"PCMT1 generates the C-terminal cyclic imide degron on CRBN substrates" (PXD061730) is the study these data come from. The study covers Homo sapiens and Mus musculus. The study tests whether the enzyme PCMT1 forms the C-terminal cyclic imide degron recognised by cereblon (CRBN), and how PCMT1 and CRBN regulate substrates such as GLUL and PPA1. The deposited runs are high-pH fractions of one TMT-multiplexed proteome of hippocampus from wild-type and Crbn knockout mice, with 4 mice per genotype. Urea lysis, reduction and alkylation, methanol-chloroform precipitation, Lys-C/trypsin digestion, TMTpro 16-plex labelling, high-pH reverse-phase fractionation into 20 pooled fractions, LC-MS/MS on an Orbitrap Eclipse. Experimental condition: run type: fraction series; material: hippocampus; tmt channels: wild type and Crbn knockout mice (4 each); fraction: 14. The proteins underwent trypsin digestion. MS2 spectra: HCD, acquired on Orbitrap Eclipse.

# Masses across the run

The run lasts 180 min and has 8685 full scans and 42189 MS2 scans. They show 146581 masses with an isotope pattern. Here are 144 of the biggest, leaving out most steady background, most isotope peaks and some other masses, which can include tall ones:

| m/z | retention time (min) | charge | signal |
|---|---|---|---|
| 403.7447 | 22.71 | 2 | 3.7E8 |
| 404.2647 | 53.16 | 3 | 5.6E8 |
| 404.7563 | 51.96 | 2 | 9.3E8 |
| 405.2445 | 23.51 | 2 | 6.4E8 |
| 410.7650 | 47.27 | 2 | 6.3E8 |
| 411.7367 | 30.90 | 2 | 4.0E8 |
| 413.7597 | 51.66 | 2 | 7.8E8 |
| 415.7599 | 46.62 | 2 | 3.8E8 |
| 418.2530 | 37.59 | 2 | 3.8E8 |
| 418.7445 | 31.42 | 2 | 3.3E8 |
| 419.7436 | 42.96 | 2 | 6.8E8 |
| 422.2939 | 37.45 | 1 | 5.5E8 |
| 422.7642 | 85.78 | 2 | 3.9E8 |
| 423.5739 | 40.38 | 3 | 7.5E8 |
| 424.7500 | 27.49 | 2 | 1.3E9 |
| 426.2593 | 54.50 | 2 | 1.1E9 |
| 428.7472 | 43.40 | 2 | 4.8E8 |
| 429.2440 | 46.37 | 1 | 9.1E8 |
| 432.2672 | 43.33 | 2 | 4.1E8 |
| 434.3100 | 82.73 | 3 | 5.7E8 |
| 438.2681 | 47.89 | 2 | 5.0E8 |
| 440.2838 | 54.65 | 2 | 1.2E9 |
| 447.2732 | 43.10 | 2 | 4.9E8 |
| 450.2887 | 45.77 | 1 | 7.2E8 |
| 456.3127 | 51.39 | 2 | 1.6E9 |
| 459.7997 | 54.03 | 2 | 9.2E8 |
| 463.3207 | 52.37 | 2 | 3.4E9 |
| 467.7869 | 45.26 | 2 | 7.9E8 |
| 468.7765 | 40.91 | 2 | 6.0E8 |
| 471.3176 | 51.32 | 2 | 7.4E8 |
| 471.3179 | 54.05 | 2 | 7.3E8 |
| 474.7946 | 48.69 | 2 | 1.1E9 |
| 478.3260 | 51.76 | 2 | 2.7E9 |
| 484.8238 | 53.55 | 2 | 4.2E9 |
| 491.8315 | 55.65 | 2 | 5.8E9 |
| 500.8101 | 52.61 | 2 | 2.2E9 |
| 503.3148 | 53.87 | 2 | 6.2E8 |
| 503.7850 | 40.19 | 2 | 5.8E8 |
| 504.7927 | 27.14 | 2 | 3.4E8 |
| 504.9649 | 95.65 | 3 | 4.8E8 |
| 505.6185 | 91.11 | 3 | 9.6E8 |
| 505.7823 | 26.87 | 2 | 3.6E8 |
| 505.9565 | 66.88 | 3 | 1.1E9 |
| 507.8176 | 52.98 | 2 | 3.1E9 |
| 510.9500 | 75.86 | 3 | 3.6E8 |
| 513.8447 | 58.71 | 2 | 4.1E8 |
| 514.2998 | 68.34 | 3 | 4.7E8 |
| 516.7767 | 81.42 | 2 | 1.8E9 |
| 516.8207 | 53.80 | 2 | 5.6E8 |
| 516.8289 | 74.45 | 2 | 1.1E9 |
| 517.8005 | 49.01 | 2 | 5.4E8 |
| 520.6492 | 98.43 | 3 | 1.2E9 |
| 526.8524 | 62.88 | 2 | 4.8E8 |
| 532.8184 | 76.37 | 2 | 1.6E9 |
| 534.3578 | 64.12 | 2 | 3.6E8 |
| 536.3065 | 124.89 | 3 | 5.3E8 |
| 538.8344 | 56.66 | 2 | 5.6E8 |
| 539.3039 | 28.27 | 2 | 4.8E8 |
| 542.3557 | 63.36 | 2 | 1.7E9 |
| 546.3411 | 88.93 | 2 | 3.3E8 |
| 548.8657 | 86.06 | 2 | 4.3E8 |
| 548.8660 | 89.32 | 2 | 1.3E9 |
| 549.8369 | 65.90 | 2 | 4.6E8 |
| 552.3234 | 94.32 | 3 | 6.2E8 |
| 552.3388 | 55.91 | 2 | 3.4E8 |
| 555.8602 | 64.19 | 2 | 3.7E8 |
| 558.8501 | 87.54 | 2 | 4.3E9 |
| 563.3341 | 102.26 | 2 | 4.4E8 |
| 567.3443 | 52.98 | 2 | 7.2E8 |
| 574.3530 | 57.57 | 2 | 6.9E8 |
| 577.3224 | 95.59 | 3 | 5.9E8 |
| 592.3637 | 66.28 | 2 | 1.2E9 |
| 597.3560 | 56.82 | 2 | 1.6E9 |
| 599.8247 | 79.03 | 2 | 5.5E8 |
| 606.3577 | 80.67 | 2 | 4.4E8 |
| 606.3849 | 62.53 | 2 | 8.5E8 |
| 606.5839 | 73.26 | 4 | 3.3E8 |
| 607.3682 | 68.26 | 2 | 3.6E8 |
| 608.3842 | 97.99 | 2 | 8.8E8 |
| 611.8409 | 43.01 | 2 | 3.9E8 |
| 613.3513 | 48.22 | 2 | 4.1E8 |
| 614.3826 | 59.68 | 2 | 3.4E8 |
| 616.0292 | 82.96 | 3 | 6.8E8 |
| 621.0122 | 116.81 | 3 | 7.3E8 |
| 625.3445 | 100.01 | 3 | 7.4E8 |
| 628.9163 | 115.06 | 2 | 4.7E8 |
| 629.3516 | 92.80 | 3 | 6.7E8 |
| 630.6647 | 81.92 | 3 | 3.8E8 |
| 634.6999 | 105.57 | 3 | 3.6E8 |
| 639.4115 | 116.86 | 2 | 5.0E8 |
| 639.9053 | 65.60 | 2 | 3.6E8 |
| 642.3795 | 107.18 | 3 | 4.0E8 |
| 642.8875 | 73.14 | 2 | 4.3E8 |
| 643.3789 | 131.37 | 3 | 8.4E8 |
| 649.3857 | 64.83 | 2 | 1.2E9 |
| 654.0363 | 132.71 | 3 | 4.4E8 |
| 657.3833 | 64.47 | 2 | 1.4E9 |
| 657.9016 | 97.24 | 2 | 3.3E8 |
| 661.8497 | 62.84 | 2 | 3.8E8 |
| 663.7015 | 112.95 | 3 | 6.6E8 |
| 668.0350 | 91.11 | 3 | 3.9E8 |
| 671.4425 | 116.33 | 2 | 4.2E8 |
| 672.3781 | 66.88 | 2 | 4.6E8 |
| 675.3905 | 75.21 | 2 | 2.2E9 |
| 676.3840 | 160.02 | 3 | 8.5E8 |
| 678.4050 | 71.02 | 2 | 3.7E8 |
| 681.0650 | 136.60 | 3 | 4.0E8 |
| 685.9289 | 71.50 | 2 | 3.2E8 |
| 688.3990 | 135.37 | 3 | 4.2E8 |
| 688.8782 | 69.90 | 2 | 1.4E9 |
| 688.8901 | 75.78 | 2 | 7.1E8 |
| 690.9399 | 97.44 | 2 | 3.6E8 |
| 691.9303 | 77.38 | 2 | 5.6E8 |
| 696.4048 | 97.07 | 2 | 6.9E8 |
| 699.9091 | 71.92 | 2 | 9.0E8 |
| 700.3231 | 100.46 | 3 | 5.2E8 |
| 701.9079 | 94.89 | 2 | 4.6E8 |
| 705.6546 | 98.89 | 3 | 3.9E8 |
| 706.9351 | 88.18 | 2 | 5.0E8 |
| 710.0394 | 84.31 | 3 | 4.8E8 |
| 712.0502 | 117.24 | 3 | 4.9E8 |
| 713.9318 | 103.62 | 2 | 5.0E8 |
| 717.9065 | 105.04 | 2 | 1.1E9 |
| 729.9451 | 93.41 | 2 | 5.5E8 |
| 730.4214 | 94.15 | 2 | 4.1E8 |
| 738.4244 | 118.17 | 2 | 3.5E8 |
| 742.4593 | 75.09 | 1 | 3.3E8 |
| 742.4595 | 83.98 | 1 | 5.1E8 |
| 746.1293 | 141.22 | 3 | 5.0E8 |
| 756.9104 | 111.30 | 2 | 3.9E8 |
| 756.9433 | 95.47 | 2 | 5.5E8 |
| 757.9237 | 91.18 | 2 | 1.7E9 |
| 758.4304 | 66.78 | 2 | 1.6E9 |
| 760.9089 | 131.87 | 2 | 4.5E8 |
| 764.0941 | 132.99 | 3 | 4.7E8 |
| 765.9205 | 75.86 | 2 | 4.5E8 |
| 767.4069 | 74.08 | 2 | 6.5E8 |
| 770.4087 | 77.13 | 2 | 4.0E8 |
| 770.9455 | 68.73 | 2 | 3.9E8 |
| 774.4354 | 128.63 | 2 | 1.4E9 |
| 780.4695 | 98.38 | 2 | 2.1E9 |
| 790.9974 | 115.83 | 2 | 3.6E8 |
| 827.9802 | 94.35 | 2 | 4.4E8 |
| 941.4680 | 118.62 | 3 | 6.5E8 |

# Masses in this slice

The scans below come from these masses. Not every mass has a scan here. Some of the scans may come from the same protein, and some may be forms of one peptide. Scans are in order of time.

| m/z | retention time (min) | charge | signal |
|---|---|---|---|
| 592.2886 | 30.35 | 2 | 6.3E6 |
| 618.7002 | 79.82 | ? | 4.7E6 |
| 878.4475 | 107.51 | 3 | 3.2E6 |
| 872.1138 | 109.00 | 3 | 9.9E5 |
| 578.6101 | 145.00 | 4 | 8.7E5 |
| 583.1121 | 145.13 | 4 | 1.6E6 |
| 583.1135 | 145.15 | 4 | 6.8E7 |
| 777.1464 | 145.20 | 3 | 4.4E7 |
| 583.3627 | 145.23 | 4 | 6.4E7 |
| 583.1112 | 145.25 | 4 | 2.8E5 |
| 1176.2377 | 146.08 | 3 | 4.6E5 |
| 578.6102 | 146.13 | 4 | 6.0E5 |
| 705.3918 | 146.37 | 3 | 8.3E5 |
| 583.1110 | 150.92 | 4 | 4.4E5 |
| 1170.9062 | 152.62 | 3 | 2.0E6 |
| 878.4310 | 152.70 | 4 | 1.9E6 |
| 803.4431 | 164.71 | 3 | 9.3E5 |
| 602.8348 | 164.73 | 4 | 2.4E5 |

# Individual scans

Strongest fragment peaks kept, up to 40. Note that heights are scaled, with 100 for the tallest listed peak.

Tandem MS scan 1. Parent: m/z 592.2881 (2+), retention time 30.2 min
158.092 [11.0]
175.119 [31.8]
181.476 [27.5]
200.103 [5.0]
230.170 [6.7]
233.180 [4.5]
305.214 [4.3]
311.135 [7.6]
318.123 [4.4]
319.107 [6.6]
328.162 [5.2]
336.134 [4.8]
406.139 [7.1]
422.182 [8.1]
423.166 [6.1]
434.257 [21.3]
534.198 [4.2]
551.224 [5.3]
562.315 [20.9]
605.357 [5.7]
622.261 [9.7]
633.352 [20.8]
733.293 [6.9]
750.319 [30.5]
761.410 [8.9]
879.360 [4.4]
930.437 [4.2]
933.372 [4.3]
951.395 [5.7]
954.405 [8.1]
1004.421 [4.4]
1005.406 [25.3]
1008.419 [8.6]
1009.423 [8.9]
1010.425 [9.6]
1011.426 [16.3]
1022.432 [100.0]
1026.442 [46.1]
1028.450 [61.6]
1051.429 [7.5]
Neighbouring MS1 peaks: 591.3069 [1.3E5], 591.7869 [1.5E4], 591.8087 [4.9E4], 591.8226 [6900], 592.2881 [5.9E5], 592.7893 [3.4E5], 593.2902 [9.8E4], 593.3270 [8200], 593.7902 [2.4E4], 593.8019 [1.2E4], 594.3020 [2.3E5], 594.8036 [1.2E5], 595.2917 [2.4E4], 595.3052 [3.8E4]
Matches: unidentified

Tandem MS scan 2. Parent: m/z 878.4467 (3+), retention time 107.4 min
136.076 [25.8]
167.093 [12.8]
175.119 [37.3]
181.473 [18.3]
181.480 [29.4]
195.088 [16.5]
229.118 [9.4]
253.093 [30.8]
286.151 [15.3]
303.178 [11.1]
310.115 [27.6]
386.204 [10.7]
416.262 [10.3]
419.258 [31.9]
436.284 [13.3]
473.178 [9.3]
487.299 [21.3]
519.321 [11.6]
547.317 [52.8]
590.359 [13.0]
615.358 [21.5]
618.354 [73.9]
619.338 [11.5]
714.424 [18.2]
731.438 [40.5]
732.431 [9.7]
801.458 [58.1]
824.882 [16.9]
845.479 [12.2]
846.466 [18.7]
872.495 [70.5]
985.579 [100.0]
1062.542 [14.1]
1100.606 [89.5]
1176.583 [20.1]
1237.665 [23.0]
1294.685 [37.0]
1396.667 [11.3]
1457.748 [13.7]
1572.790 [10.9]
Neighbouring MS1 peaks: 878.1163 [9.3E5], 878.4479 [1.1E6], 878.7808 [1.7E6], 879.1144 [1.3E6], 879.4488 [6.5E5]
Matches:
1. (tmtpro)-NQALN(deam)TDNYGHDLASVQALQR	65%
2. (tmtpro)-NQALNTDN(deam)YGHDLASVQALQR	30%
Positional isomers that this scan does not fully resolve.
Peak labels under the best match: 136.076: imm Y, 167.093: internal GH-CO, 175.119: y1, 195.088: internal GH, 229.118: internal LN(deam), 253.093: internal HD, 286.151: y2-NH3, 303.178: y2, 310.115: internal GHD, 386.204: internal ASVQ, 416.262: y3, 419.258: b1, 473.178: internal YGHD, 487.299: y4, 519.321: a2, 547.317: b2, 590.359: a3, 615.358: y5, 618.354: b3, 619.338: y11^2+, 714.424: y6, 731.438: b4, 801.458: y7, 824.882: b12^2+, 846.466: b5, 872.495: y8, 985.579: y9, 1062.542: b7, 1100.606: y10, 1176.583: b8, 1237.665: y11, 1294.685: y12, 1396.667: b10, 1457.748: y13

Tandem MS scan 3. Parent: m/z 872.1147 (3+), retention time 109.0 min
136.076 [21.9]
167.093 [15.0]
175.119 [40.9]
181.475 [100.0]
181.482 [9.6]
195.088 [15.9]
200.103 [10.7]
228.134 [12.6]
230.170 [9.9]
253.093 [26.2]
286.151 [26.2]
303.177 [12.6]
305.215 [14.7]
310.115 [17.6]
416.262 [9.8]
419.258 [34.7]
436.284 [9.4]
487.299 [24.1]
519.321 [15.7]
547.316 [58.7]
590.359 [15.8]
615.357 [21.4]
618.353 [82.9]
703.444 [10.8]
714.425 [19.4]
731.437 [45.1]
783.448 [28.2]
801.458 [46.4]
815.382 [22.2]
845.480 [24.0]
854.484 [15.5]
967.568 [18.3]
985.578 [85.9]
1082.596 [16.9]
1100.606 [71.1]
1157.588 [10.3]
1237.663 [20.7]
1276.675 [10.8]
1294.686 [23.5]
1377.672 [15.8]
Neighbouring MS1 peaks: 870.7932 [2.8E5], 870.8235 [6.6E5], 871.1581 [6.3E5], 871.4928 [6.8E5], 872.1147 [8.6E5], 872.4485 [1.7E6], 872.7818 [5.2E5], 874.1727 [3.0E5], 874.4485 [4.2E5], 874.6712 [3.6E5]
Matches:
1. (tmtpro)-NQALNT(-h2o)DNYGHDLASVQALQR	50%
2. (tmtpro)-NQALNTD(-h2o)NYGHDLASVQALQR	40%
Positional isomers that this scan does not fully resolve.
Peak labels under the best match: 136.076: imm Y, 167.093: internal GH-CO, 175.119: y1, 195.088: internal GH, 200.103: internal QA, 228.134: internal LN, 253.093: internal HD, 286.151: y2-NH3, 303.177: y2, 305.215: whole tag, 310.115: internal GHD, 416.262: y3, 419.258: b1, 487.299: y4, 519.321: a2, 547.316: b2, 590.359: a3, 615.357: y5, 618.353: b3, 703.444: a4, 714.425: y6, 731.437: b4, 783.448: y7-H2O, 801.458: y7, 815.382: b12^2+, 845.480: b5, 854.484: y8-H2O, 967.568: y9-H2O, 985.578: y9, 1082.596: y10-H2O, 1100.606: y10, 1157.588: b8, 1237.663: y11, 1276.675: y12-H2O, 1294.686: y12, 1377.672: b10

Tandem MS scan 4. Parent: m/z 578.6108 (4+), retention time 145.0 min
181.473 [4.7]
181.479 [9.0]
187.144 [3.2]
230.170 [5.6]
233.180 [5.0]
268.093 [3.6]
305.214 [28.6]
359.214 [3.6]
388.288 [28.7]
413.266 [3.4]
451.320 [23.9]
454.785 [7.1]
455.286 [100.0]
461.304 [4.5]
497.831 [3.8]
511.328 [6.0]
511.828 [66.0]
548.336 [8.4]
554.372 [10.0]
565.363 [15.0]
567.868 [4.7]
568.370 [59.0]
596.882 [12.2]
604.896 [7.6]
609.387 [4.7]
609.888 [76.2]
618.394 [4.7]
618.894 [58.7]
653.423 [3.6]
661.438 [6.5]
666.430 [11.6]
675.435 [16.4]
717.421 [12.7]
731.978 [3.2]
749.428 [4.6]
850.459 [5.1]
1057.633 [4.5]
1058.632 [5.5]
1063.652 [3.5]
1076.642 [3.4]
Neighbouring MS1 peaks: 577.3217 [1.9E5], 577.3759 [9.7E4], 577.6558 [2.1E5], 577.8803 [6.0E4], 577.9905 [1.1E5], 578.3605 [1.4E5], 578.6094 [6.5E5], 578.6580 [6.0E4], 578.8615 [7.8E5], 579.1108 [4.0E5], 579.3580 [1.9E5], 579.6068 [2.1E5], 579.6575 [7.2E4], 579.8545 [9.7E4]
Matches:
1. (tmtpro)-K(tmtpro)GDILTLLNS(-h2o)TNK(tmtpro)	45%
2. (tmtpro)-K(tmtpro)GDILTLLNST(-h2o)NK(tmtpro)	40%
Positional isomers that this scan does not fully resolve.
Peak labels under the best match: 305.214: whole tag, 359.214: y4-H2O^2+, 451.320: y1, 455.286: b3^2+, 511.828: b4^2+, 548.336: y2-NH3, 565.363: y2, 568.370: b5^2+, 609.888: b6-H2O^2+, 618.894: b6^2+, 666.430: b7-H2O^2+, 675.435: b7^2+, 717.421: y4-H2O, 731.978: b8^2+, 1057.633: y7-H2O, 1058.632: y7-H2O 13C

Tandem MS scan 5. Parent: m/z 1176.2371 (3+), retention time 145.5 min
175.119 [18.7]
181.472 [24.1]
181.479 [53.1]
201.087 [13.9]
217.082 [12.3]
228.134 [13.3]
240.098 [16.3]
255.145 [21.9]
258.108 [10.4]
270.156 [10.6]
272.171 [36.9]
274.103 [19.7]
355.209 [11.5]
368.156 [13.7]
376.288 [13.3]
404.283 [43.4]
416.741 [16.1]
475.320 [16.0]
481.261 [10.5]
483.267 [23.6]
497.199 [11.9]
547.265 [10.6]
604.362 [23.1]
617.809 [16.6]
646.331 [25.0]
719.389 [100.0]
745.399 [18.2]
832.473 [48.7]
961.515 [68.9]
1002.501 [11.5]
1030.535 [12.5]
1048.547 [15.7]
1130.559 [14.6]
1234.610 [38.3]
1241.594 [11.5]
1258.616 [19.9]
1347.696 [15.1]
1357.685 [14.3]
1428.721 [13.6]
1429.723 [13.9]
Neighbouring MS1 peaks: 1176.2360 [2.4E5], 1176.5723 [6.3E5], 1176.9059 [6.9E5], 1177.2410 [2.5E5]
Matches:
1. (tmtpro)-VAEDLESEGLMAEEVQAVQQQEVYGAM(ox)PR	85%
2. (tmtpro)-VAEDLESEGLM(ox)AEEVQAVQQQEVYGAMPR	5%
Positional isomers that this scan does not fully resolve.
Peak labels under the best match: 175.119: y1, 201.087: internal AE, 217.082: internal ES, 228.134: internal VQ, 240.098: internal QE-H2O, 255.145: y2-NH3, 258.108: internal QE, 272.171: y2, 274.103: internal SEG, 355.209: y3-CH4SO, 376.288: a1, 404.283: b1, 475.320: b2, 483.267: y5-CH4SO, 547.265: y5, 604.362: b3, 646.331: y6-CH4SO, 719.389: b4, 745.399: y7-CH4SO, 832.473: b5, 961.515: b6, 1002.501: y9-CH4SO, 1030.535: b7-H2O, 1048.547: b7, 1130.559: y10-CH4SO, 1234.610: b9, 1258.616: y11-CH4SO, 1347.696: b10, 1357.685: y12-CH4SO, 1428.721: y13-CH4SO, 1429.723: y13-CH4SO 13C

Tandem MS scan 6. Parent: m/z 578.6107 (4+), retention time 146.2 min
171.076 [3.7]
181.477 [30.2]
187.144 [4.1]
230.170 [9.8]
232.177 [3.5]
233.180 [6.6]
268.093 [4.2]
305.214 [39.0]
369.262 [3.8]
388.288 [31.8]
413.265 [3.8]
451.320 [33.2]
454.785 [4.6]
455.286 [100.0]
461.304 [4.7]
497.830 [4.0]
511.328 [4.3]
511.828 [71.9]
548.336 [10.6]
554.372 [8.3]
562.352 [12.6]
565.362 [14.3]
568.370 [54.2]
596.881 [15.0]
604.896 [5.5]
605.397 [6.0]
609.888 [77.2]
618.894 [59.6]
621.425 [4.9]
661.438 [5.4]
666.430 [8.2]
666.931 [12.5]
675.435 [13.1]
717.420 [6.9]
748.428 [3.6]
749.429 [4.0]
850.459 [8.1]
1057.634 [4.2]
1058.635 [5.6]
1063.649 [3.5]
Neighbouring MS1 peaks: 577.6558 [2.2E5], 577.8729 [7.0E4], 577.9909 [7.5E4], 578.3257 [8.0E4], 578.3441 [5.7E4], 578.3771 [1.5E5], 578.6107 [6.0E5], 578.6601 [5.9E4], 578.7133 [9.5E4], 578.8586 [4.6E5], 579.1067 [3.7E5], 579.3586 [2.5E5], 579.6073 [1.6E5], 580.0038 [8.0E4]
Matches:
1. (tmtpro)-K(tmtpro)GDILTLLNS(-h2o)TNK(tmtpro)	35%
2. (tmtpro)-K(tmtpro)GDILTLLNST(-h2o)NK(tmtpro)	35%
3. (tmtpro)-K(tmtpro)GDILT(-h2o)LLNSTNK(tmtpro)	15%
Positional isomers that this scan does not fully resolve.
Peak labels under the best match: 171.076: internal S(-h2o)T, 305.214: whole tag, 369.262: b1^2+, 451.320: y1, 455.286: b3^2+, 511.828: b4^2+, 548.336: y2-NH3, 565.362: y2, 568.370: b5^2+, 609.888: b6-H2O^2+, 618.894: b6^2+, 666.430: b7-H2O^2+, 666.931: b7-H2O^2+ 13C, 675.435: b7^2+, 717.420: y4-H2O, 1057.634: y7-H2O, 1058.635: y7-H2O 13C

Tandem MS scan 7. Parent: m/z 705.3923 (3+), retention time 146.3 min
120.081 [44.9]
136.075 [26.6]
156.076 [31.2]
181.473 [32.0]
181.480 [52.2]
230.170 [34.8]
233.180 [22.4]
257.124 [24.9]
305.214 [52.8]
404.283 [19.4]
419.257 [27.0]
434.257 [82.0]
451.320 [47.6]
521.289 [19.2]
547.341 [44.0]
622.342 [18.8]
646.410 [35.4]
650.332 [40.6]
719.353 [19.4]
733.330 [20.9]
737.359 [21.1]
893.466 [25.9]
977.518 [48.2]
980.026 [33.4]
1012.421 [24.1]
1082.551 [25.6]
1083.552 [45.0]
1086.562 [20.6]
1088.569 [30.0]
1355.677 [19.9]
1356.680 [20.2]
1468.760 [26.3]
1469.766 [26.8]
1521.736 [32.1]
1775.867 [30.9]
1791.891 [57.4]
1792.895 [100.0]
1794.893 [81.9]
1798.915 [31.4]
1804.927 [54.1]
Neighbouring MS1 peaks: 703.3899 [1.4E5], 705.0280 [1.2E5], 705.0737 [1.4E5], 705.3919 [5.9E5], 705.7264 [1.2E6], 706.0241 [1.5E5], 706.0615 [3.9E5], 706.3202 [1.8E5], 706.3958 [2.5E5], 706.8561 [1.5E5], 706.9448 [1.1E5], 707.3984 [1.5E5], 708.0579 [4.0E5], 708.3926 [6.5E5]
Matches:
1. (tmtpro)-ELVLALYDYQEK(tmtpro) + a sodium ion in place of a proton (+21.982 Da) (site open)	40%
Peak labels: 136.075: imm Y, 305.214: whole tag, 434.257: b1, 451.320: y1, 547.341: b2, 646.410: b3, 1355.677: y8, 1356.680: y8 13C, 1468.760: y9, 1469.766: y9 13C

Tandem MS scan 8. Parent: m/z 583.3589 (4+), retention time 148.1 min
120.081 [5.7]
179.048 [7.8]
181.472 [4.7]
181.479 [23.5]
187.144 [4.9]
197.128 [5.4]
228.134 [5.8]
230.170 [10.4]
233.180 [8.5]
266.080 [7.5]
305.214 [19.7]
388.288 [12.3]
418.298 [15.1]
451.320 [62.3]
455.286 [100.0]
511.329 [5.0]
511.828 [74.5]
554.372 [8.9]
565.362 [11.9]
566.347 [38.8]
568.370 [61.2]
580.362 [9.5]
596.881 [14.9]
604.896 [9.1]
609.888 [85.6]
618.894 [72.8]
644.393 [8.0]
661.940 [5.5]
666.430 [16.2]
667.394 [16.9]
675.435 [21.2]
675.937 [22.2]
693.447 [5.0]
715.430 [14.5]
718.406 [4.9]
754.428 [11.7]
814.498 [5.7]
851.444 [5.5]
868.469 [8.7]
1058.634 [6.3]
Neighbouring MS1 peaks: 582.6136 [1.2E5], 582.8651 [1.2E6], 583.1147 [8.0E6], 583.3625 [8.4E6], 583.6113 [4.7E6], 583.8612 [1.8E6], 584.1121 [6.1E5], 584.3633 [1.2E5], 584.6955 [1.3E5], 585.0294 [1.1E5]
Matches:
1. (tmtpro)-K(tmtpro)GDILTLLNSTN(deam)K(tmtpro)	98%
Peak labels: 228.134: internal LN, 305.214: whole tag, 451.320: y1, 455.286: b3^2+, 511.828: b4^2+, 566.347: y2, 568.370: b5^2+, 609.888: b6-H2O^2+, 618.894: b6^2+, 666.430: b7-H2O^2+, 667.394: y3, 675.435: b7^2+, 675.937: b7^2+ 13C, 754.428: y4, 851.444: y5-NH3, 868.469: y5

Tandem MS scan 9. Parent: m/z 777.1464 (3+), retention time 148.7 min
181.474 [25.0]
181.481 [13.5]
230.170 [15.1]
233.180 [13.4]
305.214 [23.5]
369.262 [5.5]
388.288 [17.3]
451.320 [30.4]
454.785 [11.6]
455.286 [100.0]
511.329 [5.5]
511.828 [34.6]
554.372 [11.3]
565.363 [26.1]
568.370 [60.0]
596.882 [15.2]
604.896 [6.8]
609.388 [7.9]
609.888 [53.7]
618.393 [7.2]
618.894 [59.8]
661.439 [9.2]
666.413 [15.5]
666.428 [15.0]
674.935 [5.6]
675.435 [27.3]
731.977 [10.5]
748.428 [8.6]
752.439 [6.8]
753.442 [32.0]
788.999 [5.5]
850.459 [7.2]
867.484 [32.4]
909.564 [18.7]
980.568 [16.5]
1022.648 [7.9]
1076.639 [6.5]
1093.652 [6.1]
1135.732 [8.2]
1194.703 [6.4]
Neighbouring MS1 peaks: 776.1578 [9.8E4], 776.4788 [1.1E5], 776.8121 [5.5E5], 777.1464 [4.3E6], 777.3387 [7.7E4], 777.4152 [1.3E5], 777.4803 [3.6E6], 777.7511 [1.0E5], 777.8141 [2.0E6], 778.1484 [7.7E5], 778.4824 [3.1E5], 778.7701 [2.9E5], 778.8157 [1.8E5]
Compared with scan 8, the neutral mass is about 0.99 Da lighter. Recurring here: that scan's b3^2+, b4^2+, b5^2+, b6^2+, b7^2+ and y1. Shifted by that mass: scan 8's y2 to 565.363, y3 to 666.413, y4 to 753.442, y5 to 867.484.
Matches:
1. (tmtpro)-K(tmtpro)GDILTLLNSTNK(tmtpro)	99%
Peak labels: 305.214: whole tag, 369.262: b1^2+, 451.320: y1, 455.286: b3^2+, 511.828: b4^2+, 565.363: y2, 568.370: b5^2+, 609.888: b6-H2O^2+, 618.894: b6^2+, 666.413: y3, 666.428: b7-H2O^2+, 675.435: b7^2+, 731.977: b8^2+, 753.442: y4, 788.999: b9^2+, 850.459: y5-NH3, 867.484: y5, 909.564: b3, 980.568: y6, 1022.648: b4, 1093.652: y7, 1135.732: b5, 1194.703: y8

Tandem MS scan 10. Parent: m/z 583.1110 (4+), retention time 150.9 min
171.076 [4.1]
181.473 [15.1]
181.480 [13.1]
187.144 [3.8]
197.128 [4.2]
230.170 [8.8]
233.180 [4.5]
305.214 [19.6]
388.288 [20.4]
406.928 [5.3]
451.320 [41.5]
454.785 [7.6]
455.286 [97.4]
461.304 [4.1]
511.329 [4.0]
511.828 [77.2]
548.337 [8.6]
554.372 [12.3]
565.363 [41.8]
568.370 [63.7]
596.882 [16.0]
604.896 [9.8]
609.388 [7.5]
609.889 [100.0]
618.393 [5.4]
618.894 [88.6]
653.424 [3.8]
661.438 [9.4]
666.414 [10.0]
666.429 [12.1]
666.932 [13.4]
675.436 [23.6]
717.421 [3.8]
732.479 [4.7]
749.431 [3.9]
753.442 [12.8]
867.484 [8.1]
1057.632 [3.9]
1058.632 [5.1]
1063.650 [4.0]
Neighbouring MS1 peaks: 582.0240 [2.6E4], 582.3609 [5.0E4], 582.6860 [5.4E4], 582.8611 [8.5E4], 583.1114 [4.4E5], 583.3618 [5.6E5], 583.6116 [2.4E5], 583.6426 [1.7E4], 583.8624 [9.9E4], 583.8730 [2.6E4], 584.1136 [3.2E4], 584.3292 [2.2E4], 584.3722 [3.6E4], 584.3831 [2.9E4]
The same neutral mass as scan 9, in a different charge state, but 2 min later. Shared peaks include scan 9's b5^2+, b6^2+, b7^2+, y1, y2, y3, y4 and y5.
Matches:
1. (tmtpro)-K(tmtpro)GDILTLLNSTNK(tmtpro)	99%
Peak labels: 305.214: whole tag, 451.320: y1, 455.286: b3^2+, 511.828: b4^2+, 548.337: y2-NH3, 565.363: y2, 568.370: b5^2+, 609.889: b6-H2O^2+, 618.894: b6^2+, 666.414: y3, 666.429: b7-H2O^2+, 666.932: b7-H2O^2+ 13C, 675.436: b7^2+, 753.442: y4, 867.484: y5

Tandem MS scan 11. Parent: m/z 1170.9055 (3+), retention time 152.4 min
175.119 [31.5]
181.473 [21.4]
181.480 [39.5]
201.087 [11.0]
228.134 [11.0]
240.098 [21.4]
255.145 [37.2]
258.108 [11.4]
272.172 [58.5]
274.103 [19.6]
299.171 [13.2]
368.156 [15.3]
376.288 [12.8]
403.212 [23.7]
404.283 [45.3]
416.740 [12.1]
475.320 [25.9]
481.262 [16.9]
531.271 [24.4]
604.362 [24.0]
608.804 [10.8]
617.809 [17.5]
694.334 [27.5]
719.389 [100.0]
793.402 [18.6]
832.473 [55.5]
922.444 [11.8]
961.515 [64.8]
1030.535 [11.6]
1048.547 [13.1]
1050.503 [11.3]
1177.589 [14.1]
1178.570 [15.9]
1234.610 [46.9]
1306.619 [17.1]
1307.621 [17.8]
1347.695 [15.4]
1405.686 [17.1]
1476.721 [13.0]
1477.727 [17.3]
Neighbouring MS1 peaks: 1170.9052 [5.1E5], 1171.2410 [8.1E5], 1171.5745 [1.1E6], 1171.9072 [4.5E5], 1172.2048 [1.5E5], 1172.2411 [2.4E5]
Against scan 5, this peptide measures about 15.99 Da lighter. Recurring here: scan 5's b4, b5, b6, b7, b9, b10, y1 and y2. Moved by the same mass: scan 5's y5 to 531.271.
Matches:
1. (tmtpro)-VAEDLESEGLMAEEVQAVQQQEVYGAMPR	99%
Peak labels: 175.119: y1, 201.087: internal AE, 228.134: internal VQ, 240.098: internal QE-H2O, 255.145: y2-NH3, 258.108: internal QE, 272.172: y2, 274.103: internal SEG, 299.171: internal VQA, 376.288: a1, 403.212: y3, 404.283: b1, 475.320: b2, 531.271: y5, 604.362: b3, 694.334: y6, 719.389: b4, 793.402: y7, 832.473: b5, 922.444: y8, 961.515: b6, 1030.535: b7-H2O, 1048.547: b7, 1050.503: y9, 1177.589: b8, 1178.570: y10, 1234.610: b9, 1306.619: y11, 1307.621: y11 13C, 1347.695: b10, 1405.686: y12, 1476.721: y13, 1477.727: y13 13C

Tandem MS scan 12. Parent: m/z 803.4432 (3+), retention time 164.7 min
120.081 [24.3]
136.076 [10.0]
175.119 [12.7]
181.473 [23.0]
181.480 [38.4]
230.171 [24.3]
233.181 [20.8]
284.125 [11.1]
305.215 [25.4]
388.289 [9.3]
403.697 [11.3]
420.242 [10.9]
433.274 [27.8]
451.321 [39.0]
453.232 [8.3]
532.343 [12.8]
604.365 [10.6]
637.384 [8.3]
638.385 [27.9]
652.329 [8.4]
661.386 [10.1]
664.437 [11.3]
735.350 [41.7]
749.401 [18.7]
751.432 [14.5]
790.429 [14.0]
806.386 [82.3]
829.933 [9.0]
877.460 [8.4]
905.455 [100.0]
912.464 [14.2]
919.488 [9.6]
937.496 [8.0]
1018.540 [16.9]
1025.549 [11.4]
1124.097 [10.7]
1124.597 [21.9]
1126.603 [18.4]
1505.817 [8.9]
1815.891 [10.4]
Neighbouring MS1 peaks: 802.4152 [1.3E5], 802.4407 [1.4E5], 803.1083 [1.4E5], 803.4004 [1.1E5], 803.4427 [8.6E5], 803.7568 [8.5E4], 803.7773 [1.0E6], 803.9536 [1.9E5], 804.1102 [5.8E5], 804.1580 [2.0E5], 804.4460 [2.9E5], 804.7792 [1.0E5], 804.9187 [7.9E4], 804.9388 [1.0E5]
Matches:
1. (tmtpro)-QVEELYQSLLELGEK(tmtpro) with a sodium ion in place of a proton (+21.982 Da); the site is not settled	90%
Peak labels: 136.076: imm Y, 305.215: whole tag, 433.274: b1, 451.321: y1, 532.343: b2, 637.384: y3, 661.386: b3, 790.429: b4, 1505.817: y10

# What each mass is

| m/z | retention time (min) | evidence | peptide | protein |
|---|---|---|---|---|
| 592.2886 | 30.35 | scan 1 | unknown | - |
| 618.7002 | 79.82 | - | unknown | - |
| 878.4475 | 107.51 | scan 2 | (tmtpro)-NQALN(deam)TDNYGHDLASVQALQR (site uncertain) | Sptan1 |
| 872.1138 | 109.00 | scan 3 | (tmtpro)-NQALNT(-h2o)DNYGHDLASVQALQR (site uncertain) | Sptan1 |
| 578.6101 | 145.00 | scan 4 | (tmtpro)-K(tmtpro)GDILTLLNS(-h2o)TNK(tmtpro) (site uncertain) | Sptan1 |
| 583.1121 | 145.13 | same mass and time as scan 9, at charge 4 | (tmtpro)-K(tmtpro)GDILTLLNSTNK(tmtpro) | Sptan1 |
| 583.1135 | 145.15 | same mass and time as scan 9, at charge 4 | (tmtpro)-K(tmtpro)GDILTLLNSTNK(tmtpro) | Sptan1 |
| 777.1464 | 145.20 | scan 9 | (tmtpro)-K(tmtpro)GDILTLLNSTNK(tmtpro) | Sptan1 |
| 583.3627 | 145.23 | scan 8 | (tmtpro)-K(tmtpro)GDILTLLNSTN(deam)K(tmtpro) | Sptan1 |
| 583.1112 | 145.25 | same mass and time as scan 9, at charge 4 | (tmtpro)-K(tmtpro)GDILTLLNSTNK(tmtpro) | Sptan1 |
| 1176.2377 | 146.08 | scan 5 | (tmtpro)-VAEDLESEGLMAEEVQAVQQQEVYGAM(ox)PR (site uncertain) | Sptan1 |
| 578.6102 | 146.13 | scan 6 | (tmtpro)-K(tmtpro)GDILTLLNS(-h2o)TNK(tmtpro) (site uncertain) | Sptan1 |
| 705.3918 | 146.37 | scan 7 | (tmtpro)-ELVLALYDYQEK(tmtpro) with a sodium ion in place of a proton (+21.982 Da); the site is not settled (only a guess) | Sptan1, if the peptide is right |
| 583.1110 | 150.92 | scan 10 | (tmtpro)-K(tmtpro)GDILTLLNSTNK(tmtpro) | Sptan1 |
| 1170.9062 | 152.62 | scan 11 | (tmtpro)-VAEDLESEGLMAEEVQAVQQQEVYGAMPR | Sptan1 |
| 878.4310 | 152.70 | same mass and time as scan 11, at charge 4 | (tmtpro)-VAEDLESEGLMAEEVQAVQQQEVYGAMPR | Sptan1 |
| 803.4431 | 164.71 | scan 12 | (tmtpro)-QVEELYQSLLELGEK(tmtpro), carrying a sodium ion in place of a proton (+21.982 Da) at an undetermined site | Sptan1 |
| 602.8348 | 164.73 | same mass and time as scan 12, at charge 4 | (tmtpro)-QVEELYQSLLELGEK(tmtpro) and a sodium ion in place of a proton (+21.982 Da), position not fixed by the fragments | Sptan1 |

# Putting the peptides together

- Scans 2, 3, 4, 5, 6, 8, 9, 10, 11 and 12: 4 peptides of Spectrin alpha chain, non-erythrocytic 1 (Sptan1, P16546). These scans cover residues 990-1002, 1068-1082, 1153-1181 and 1253-1273 of its 2472 residues. Scan 7 may belong here too.